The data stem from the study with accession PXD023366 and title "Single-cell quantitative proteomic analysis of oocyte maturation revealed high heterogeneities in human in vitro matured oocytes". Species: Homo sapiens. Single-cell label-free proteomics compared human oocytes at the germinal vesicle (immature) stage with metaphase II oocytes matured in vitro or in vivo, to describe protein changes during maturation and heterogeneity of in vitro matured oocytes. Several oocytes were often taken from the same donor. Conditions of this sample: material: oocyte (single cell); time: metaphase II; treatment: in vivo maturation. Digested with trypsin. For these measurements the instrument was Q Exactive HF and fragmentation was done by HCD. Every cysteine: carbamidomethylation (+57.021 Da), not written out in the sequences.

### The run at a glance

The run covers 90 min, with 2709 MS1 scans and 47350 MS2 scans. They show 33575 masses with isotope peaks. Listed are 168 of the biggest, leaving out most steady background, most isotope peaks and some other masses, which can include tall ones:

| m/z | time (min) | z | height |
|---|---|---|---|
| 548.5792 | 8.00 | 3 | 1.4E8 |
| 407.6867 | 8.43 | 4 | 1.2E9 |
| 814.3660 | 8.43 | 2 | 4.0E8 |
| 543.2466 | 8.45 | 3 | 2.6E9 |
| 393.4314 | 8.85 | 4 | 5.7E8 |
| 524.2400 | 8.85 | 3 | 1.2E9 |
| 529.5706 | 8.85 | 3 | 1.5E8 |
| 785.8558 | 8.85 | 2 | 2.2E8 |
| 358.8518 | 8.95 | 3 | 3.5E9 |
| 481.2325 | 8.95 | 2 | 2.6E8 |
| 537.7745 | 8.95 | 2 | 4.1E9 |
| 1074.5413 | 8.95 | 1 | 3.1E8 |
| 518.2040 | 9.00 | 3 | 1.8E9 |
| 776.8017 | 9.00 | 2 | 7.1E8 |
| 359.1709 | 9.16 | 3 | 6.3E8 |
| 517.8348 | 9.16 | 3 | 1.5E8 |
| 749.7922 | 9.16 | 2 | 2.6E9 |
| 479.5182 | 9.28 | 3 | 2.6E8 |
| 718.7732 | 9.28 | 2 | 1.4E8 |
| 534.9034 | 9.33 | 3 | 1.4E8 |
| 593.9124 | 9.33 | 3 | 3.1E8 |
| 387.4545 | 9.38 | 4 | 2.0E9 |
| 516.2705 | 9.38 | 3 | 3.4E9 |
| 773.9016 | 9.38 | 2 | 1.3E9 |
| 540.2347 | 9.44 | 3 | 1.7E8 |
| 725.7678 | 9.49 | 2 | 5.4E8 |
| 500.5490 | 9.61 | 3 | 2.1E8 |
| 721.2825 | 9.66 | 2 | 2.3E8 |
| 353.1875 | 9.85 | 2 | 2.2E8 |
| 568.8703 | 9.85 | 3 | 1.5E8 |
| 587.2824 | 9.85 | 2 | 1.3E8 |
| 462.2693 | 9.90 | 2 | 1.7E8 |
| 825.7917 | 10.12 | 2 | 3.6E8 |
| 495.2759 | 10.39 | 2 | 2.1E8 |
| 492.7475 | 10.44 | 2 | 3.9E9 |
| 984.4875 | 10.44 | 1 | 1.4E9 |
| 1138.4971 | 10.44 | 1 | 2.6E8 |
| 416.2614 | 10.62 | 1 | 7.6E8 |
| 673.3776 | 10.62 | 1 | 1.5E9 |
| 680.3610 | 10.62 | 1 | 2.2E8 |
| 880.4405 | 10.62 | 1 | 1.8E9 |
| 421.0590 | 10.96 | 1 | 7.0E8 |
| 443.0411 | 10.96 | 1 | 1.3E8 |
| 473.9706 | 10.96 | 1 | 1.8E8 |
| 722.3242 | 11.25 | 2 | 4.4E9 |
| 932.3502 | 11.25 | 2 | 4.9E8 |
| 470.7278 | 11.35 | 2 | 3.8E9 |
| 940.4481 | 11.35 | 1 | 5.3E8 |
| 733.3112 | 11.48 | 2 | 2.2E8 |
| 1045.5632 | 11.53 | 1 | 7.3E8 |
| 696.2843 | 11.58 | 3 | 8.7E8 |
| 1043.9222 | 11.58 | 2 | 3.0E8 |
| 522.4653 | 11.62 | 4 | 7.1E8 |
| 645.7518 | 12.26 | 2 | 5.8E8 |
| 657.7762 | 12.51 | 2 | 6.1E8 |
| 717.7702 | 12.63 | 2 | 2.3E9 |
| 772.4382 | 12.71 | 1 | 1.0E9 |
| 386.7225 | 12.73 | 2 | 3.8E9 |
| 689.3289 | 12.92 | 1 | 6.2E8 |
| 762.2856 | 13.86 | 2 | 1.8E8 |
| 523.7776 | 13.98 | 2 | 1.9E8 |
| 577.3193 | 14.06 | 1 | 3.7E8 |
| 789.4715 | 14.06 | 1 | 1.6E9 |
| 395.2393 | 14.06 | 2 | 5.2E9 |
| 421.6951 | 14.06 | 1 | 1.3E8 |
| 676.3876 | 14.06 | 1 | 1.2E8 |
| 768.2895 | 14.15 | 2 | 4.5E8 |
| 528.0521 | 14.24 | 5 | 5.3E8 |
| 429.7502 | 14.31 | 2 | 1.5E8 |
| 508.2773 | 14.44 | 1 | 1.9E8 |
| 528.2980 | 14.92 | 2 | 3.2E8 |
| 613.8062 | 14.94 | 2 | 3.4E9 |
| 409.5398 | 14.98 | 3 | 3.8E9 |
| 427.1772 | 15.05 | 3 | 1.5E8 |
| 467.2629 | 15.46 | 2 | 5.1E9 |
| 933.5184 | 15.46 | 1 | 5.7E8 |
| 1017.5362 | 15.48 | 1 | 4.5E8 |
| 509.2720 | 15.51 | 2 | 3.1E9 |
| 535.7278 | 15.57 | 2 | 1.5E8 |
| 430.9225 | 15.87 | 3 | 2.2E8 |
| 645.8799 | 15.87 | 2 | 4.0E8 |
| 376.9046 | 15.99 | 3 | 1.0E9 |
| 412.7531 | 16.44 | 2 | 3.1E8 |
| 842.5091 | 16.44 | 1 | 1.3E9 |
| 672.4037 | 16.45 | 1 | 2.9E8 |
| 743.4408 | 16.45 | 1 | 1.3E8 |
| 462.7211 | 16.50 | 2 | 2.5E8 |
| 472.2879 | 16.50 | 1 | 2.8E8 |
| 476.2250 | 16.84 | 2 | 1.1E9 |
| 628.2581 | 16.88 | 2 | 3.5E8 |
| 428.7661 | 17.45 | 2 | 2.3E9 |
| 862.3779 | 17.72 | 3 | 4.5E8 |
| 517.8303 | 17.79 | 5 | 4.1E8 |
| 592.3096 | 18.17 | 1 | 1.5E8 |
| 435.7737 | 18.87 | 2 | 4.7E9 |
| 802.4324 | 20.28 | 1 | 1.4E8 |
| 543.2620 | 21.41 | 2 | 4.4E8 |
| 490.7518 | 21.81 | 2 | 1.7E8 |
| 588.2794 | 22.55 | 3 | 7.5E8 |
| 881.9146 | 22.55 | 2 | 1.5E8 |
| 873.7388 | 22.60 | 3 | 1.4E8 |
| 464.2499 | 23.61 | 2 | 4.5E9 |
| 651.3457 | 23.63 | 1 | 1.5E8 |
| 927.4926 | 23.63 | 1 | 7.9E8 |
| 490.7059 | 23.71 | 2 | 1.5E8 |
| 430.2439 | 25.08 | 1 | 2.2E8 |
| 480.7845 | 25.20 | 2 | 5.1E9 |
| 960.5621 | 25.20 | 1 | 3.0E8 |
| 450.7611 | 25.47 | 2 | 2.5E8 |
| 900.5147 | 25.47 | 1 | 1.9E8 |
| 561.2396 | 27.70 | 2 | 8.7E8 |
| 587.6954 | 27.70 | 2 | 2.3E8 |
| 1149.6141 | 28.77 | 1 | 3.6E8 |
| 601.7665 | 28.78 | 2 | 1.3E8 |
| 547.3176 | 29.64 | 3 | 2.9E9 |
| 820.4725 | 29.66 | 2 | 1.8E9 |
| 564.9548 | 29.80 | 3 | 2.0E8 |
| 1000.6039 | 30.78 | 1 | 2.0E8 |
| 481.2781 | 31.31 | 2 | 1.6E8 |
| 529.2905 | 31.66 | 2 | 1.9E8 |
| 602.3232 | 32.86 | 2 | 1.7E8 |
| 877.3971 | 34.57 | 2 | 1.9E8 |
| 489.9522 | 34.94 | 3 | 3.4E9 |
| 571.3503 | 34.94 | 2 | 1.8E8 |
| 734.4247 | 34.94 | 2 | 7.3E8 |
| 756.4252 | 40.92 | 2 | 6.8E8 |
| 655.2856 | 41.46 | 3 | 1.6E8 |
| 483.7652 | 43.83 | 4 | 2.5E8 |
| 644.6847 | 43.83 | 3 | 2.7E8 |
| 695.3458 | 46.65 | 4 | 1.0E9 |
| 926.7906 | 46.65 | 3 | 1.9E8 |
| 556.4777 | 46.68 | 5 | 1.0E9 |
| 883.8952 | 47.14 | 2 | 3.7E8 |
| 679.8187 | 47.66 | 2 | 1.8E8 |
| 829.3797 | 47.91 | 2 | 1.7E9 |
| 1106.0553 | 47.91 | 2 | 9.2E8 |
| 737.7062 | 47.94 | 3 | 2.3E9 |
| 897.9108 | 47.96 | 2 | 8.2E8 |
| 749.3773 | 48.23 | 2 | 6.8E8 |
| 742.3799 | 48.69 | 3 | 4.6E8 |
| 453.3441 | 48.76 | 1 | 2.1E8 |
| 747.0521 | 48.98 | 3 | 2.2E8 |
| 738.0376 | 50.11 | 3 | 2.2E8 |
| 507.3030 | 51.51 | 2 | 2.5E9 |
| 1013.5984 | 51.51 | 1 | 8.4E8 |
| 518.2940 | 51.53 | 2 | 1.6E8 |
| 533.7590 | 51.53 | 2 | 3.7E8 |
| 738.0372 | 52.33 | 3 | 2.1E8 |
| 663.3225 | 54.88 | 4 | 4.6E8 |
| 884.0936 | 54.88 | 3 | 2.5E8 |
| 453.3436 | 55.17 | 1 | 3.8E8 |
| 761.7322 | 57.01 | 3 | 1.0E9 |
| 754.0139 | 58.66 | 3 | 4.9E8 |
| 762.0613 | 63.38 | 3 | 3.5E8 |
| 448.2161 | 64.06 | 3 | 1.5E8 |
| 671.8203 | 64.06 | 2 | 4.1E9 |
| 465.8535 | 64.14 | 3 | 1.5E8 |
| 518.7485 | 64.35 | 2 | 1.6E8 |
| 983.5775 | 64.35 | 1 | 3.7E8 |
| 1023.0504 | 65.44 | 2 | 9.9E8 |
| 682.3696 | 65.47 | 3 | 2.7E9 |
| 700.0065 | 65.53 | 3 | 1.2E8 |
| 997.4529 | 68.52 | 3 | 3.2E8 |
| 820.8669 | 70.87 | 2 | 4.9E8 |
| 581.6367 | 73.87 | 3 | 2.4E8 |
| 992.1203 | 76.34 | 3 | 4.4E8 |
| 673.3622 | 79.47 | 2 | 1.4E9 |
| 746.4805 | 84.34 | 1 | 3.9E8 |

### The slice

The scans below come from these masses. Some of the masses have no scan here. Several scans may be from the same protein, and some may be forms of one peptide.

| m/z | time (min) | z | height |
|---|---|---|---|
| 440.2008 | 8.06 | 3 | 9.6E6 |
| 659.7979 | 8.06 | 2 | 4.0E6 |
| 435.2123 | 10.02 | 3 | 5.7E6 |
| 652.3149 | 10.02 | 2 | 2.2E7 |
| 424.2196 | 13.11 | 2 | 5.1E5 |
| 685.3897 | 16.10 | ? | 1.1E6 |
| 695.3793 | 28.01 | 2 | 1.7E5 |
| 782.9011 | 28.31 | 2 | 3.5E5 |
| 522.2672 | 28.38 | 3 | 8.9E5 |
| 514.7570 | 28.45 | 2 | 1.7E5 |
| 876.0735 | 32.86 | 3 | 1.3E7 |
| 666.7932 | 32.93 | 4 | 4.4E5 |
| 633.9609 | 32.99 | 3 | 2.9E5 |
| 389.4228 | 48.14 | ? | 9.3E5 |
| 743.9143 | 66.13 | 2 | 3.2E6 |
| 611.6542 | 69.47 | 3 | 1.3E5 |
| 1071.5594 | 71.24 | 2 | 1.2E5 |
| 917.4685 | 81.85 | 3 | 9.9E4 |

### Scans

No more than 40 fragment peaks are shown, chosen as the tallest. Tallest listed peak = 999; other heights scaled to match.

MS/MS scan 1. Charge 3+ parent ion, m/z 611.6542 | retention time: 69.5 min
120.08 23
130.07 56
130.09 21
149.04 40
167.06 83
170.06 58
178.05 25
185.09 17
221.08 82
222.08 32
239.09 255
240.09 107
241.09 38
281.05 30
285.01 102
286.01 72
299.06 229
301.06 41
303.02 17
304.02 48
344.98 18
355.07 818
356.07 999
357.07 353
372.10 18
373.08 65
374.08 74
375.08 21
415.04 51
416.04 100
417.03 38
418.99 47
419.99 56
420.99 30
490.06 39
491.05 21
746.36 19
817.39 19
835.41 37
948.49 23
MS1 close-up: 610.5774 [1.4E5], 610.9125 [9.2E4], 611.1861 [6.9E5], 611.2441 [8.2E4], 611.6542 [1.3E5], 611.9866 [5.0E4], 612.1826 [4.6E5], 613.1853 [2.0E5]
Proposed sequence: TTANLAVDVIASSFGQT[-18.0106]R
Conf.: 20%
Could also be: TTANLAVDVIASS[-18.0106]FGQTR (10%); TTANLAVDVIAS[-18.0106]SFGQTR (10%)
The site of the modification is ambiguous.
Interpreted peaks (best match):
y8	835.41
y9	948.49
y7-H2O	746.36
y8-H2O	817.39
b2-H2O	185.09
F immonium	120.08

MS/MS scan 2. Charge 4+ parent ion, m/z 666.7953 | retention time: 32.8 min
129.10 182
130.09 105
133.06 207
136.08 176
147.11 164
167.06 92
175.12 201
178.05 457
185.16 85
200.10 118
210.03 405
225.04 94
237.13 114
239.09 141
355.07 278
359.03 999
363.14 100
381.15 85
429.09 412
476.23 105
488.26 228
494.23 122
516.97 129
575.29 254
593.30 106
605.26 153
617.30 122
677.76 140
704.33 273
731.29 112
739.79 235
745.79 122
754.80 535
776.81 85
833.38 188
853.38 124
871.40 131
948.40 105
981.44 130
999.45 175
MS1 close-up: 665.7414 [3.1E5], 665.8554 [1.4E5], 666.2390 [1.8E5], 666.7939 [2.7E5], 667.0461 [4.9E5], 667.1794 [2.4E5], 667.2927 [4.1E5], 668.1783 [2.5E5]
Proposed sequence: EGGHIVYDQLPTPSSPDESENQAR with a potassium ion in place of a proton (+37.956 Da); the site is not settled
Conf.: 90%
Interpreted peaks:
y1	175.12
y4	488.26
y5	617.30
y6	704.33
y7	833.38
y12++	677.76
y14++	776.81
b4	381.15
b5	494.23
b6	593.30
b8	871.40
b9	999.45
b4-H2O	363.14
b5-H2O	476.23
b6-H2O	575.29
b8-H2O	853.38
b9-H2O	981.44
Y immonium	136.08

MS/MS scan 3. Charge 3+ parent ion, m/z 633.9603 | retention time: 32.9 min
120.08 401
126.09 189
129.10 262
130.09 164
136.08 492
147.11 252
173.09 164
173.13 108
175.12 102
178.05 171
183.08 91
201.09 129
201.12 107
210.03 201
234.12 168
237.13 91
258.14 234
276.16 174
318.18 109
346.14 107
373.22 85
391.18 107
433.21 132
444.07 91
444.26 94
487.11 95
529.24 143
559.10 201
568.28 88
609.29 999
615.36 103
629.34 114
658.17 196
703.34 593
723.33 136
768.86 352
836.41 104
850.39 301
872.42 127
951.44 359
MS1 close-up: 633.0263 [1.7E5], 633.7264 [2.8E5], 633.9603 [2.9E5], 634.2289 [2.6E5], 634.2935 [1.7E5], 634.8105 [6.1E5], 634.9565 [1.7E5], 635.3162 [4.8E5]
Proposed sequence: EAYMGNVLQGGEGQAPTR with a sodium ion in place of a proton (+21.982 Da); the site is not settled
Conf.: 40%
Interpreted peaks:
y1	175.12
y3	373.22
y4	444.26
y6	629.34
y11++	568.28
y14++	703.34
y15++	768.86
y16++	850.39
b2	201.09
b2-H2O	183.08
b3-H2O	346.14
a2	173.09
Y immonium	136.08

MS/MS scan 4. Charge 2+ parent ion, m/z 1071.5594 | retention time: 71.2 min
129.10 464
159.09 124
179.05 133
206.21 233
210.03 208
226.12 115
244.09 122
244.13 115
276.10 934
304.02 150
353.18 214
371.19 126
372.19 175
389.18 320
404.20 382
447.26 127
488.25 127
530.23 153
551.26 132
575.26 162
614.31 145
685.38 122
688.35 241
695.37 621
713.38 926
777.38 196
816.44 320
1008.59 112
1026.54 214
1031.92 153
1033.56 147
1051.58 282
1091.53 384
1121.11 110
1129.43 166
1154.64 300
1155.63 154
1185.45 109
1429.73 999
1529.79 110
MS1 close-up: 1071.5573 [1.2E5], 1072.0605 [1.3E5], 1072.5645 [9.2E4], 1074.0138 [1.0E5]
Proposed sequence: ELQDKVPQLPGFSWIKPC
Conf.: 90%
Interpreted peaks:
y1	179.05
y2	276.10
y3	404.20
y9	1091.53
y12	1429.73
b3	371.19
b5	614.31
b6	713.38
b9	1051.58
b3-H2O	353.18
b6-H2O	695.37
b9-H2O	1033.56
a6	685.38
internal PQ	226.12
internal QD	244.09
internal DK	244.13
internal QDK	372.19
internal PGFS	389.18
internal PGFSW	575.26
internal PGFSWI	688.35
W immonium	159.09

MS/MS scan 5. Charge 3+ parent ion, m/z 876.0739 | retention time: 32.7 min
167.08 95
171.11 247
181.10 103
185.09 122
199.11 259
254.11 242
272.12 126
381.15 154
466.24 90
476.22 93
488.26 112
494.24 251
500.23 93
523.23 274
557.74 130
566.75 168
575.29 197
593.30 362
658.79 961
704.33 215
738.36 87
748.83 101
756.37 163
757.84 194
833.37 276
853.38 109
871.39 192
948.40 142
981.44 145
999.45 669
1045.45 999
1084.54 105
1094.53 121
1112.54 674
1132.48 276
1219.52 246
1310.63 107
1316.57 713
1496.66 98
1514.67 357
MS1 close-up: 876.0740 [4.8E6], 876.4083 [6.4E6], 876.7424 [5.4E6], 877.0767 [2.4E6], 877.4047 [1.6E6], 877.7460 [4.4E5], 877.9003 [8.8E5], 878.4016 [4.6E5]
Against scan 2, this peptide measures about 37.95 Da lighter. The peaks in common include that scan's b4, b5, b6, b8, b9, y4, y6 and y7. Shifted by that mass, divided by the ion's charge: that scan's y12++ to 658.79, y14++ to 757.84.
Proposed sequence: EGGHIVYDQLPTPSSPDESENQAR
Conf.: 99%
Interpreted peaks:
y4	488.26
y6	704.33
y7	833.37
y8	948.40
y9	1045.45
y9++	523.23
y10	1132.48
y10++	566.75
y11	1219.52
y12	1316.57
y12++	658.79
y14	1514.67
y14++	757.84
b4	381.15
b5	494.24
b6	593.30
b7	756.37
b8	871.39
b9	999.45
b9++	500.23
b10	1112.54
b12	1310.63
y10-H2O++	557.74
y14-H2O	1496.66
y14-H2O++	748.83
b5-H2O	476.22
b6-H2O	575.29
b7-H2O	738.36
b8-H2O	853.38
b9-H2O	981.44
b10-H2O	1094.53
a5	466.24
a10	1084.54
internal PS-H2O	167.08
internal PT-CO	171.11
internal PT-H2O	181.10
internal PS	185.09
internal PT	199.11
internal PSS-H2O	254.11
internal PSS	272.12

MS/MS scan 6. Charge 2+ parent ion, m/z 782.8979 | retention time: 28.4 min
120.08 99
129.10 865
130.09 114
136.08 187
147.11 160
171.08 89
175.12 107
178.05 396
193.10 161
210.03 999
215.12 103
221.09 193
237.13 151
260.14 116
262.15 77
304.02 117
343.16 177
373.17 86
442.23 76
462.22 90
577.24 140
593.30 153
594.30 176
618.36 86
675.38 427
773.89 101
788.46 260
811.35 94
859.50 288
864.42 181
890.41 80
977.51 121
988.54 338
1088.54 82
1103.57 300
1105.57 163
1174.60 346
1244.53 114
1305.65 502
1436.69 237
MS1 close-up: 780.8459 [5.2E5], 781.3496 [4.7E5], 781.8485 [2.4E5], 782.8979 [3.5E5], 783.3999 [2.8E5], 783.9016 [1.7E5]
Proposed sequence: KMMADEALGSGLVSR
Conf.: 99%
Interpreted peaks:
y1	175.12
y2	262.15
y6	618.36
y7	675.38
y8	788.46
y9	859.50
y10	988.54
y11	1103.57
y12	1174.60
y13	1305.65
y14	1436.69
b2	260.14
b4	462.22
b5	577.24
b8	890.41
b3-H2O	373.17
prec-H2O++	773.89

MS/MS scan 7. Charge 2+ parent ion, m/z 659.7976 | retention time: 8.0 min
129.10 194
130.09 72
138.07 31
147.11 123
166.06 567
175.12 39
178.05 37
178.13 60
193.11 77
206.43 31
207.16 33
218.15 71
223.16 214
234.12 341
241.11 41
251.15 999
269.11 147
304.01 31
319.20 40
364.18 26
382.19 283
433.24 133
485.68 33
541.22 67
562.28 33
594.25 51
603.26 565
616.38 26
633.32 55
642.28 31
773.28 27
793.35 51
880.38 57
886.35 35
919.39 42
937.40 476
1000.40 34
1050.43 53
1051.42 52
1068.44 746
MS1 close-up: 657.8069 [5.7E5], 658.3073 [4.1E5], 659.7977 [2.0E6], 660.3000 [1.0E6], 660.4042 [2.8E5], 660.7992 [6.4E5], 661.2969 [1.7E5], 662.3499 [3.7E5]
Proposed sequence: IHMGSCAENTAK
Conf.: 99%
Interpreted peaks:
y1	147.11
y2	218.15
y3	319.20
y4	433.24
y5	562.28
y6	633.32
y7	793.35
y8	880.38
y9	937.40
y10	1068.44
y11++	603.26
b2	251.15
b3	382.19
b8	886.35
b9	1000.40
y1-H2O	129.10
y1-NH3	130.09
y9-H2O	919.39
y10-H2O	1050.43
y10-NH3	1051.42
y11-H2O++	594.25
b3-H2O	364.18
a2	223.16
internal HM-CO	241.11
internal HM	269.11

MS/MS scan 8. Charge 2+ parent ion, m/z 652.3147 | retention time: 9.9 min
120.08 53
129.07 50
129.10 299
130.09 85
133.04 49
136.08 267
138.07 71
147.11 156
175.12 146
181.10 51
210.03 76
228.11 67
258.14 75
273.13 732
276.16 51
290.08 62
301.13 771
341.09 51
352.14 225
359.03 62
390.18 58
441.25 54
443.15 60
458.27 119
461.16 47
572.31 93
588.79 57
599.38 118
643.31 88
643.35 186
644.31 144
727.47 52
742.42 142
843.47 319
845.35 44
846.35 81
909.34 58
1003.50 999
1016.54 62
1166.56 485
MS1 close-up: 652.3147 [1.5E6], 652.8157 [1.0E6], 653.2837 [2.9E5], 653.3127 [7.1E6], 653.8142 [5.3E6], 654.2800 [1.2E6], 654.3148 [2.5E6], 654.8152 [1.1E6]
Proposed sequence: HYCTVANPVSR
Conf.: 99%
Interpreted peaks:
y1	175.12
y4	458.27
y5	572.31
y6	643.35
y7	742.42
y8	843.47
y9	1003.50
y10	1166.56
b2	301.13
b3	461.16
b7	846.35
y4-NH3	441.25
b3-H2O	443.15
a2	273.13
prec-H2O++	643.31
C(cam) immonium	133.04
Y immonium	136.08

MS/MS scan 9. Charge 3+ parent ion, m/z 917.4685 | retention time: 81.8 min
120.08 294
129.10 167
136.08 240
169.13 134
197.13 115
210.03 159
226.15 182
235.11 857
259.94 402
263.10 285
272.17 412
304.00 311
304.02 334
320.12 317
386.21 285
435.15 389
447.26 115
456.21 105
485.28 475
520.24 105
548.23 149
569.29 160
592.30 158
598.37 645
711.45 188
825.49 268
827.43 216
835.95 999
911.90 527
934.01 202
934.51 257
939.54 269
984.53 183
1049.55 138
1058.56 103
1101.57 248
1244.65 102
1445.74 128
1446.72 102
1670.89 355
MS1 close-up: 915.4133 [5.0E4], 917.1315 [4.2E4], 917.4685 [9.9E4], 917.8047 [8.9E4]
Proposed sequence: DFGDLSFTPVPKDDLYNNLIVNPR via the M+1 peak
Conf.: 99%
Interpreted peaks:
y2	272.17
y3	386.21
y4	485.28
y5	598.37
y6	711.45
y7	825.49
y8	939.54
y12	1445.74
y14	1670.89
y14++	835.95
y16++	934.01
y17++	984.53
y19++	1101.57
b2	263.10
b3	320.12
b4	435.15
b5	548.23
y14-NH3++	827.43
y18-NH3++	1049.55
a2	235.11
a5	520.24
internal PV-CO	169.13
internal PV	197.13
internal PK	226.15
internal PKDD	456.21
internal PKDDL	569.29
F immonium	120.08
Y immonium	136.08
y16++ isotope	934.51

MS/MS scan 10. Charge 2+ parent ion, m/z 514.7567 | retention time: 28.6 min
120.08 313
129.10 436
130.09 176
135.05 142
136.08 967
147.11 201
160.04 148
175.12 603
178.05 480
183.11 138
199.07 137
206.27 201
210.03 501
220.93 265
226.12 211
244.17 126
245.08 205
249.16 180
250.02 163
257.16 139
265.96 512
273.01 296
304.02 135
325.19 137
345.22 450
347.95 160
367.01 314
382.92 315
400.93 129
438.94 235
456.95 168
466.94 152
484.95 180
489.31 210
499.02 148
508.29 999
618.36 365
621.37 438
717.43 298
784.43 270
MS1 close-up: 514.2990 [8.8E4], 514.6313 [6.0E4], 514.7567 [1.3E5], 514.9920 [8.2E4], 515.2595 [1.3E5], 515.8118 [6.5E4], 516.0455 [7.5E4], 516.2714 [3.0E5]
Proposed sequence: EDYLYAVR
Conf.: 99%
Interpreted peaks:
y1	175.12
y3	345.22
y4	508.29
y5	621.37
y6	784.43
b2	245.08
y2-NH3	257.16
Y immonium	136.08

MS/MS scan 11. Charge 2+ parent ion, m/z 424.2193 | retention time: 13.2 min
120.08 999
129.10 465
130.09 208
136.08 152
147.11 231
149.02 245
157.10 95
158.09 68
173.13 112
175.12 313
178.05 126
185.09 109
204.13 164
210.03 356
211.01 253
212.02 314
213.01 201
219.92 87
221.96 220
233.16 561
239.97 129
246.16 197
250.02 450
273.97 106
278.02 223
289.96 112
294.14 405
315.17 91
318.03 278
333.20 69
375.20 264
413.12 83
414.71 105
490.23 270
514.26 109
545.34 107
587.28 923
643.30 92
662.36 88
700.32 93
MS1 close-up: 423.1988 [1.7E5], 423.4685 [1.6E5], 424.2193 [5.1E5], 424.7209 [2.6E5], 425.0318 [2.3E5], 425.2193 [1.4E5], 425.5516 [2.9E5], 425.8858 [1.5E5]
Proposed sequence: FLPDEAR
Conf.: 90%
Interpreted peaks:
y1	175.12
y2	246.16
y3	375.20
y4	490.23
y5	587.28
y5++	294.14
y1-NH3	158.09
a2	233.16
F immonium	120.08

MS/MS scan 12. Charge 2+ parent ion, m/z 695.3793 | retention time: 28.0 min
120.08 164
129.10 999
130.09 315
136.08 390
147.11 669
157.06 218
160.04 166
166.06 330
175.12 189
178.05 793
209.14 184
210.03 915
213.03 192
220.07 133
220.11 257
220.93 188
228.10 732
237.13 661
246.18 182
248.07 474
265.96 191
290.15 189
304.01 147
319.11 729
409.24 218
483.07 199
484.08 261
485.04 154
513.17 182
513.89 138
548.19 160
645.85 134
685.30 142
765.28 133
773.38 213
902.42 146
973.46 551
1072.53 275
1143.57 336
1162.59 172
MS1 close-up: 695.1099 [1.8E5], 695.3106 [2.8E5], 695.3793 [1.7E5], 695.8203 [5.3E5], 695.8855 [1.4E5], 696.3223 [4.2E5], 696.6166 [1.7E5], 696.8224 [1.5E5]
Proposed sequence: VKDFHINFLEK
Conf.: 90%
Interpreted peaks:
y1	147.11
y9	1162.59
y10++	645.85
y1-H2O	129.10
y1-NH3	130.09
F immonium	120.08

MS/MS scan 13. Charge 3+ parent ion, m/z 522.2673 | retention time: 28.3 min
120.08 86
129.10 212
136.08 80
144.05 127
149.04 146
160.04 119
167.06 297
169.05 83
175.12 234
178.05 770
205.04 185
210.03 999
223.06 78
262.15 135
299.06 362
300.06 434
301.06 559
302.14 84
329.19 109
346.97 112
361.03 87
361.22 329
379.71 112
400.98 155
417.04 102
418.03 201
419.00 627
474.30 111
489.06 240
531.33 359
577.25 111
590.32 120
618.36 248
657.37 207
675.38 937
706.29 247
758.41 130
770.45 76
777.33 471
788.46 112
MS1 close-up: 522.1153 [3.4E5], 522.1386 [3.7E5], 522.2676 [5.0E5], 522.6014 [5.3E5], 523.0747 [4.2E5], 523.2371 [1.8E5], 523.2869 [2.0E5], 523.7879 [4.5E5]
The same neutral mass as scan 6, at another charge and at about the same time. Recurring here: that scan's b5, y1, y2, y6, y7 and y8.
Proposed sequence: KMMADEALGSGLVSR
Conf.: 99%
Interpreted peaks:
y1	175.12
y2	262.15
y3	361.22
y4	474.30
y5	531.33
y6	618.36
y7	675.38
y8	788.46
b5	577.25
b6	706.29
b7	777.33
y7-H2O	657.37
y7-H2O++	329.19
y8-H2O	770.45

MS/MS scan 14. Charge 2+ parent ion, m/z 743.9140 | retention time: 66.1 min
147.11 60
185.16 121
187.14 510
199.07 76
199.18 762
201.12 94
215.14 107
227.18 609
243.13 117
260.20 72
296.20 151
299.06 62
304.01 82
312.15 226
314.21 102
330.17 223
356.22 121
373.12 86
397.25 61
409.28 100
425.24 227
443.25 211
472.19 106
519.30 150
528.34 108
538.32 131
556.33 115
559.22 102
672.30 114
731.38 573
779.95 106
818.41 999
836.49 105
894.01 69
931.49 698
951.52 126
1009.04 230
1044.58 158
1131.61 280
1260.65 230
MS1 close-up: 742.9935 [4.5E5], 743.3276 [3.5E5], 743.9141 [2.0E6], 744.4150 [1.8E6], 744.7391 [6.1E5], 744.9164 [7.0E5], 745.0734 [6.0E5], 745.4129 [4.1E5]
Proposed sequence: LLESLISPDCVLK
Conf.: 99%
Interpreted peaks:
y1	147.11
y2	260.20
y4	519.30
y6	731.38
y7	818.41
y8	931.49
y9	1044.58
y10	1131.61
y11	1260.65
b2	227.18
b3	356.22
b4	443.25
b5	556.33
b4-H2O	425.24
b5-H2O	538.32
a2	199.18
a5	528.34
internal SL	201.12
internal LE-CO	215.14
internal LE	243.13
internal SLI-H2O	296.20
internal LES-H2O	312.15
internal SLI	314.21
internal LES	330.17
internal PDC	373.12
internal PDCV	472.19

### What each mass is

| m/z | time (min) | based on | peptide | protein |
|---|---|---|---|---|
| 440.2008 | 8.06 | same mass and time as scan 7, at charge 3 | IHMGSCAENTAK | ACAT1 |
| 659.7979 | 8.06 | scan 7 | IHMGSCAENTAK | ACAT1 |
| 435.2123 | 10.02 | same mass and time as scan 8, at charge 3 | HYCTVANPVSR | MVP |
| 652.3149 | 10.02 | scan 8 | HYCTVANPVSR | MVP |
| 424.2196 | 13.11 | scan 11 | FLPDEAR | NDUFC2 (or a close relative) |
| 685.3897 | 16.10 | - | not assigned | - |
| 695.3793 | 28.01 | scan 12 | VKDFHINFLEK | GPT2 |
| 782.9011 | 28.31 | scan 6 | KMMADEALGSGLVSR | ECH1 |
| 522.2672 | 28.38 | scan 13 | KMMADEALGSGLVSR | ECH1 |
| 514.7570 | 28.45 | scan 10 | EDYLYAVR | NDUFC2 (or a close relative) |
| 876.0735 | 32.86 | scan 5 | EGGHIVYDQLPTPSSPDESENQAR | ARG2 |
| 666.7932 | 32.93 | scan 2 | EGGHIVYDQLPTPSSPDESENQAR with a potassium ion in place of a proton (+37.956 Da); the site is not settled | ARG2 |
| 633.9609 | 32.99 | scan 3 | EAYMGNVLQGGEGQAPTR plus a sodium ion in place of a proton (+21.982 Da), site not determined (only a guess) | ACAT1, if the peptide is right |
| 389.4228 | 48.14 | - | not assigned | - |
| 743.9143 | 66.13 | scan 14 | LLESLISPDCVLK | NLRP11 |
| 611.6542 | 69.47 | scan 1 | TTANLAVDVIASSFGQT[-18.0106]R (only a guess) | ARG2, if the peptide is right |
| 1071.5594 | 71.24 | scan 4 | ELQDKVPQLPGFSWIKPC | ARG2 |
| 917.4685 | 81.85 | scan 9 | DFGDLSFTPVPKDDLYNNLIVNPR via the M+1 peak | ARG2 |

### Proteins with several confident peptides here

- Scans 2, 4, 5 and 9: 3 peptides of Arginase-2, mitochondrial (ARG2, P78540). These scans cover residues 67-90, 170-187 and 328-351 of its 354 residues. Scan 1 may belong here too.
- Scans 10 and 11: 2 peptides of NADH dehydrogenase [ubiquinone] 1 subunit C2 (NDUFC2, O95298). These scans cover residues 12-18 and 78-85 of its 119 residues. Each could also come from a close relative.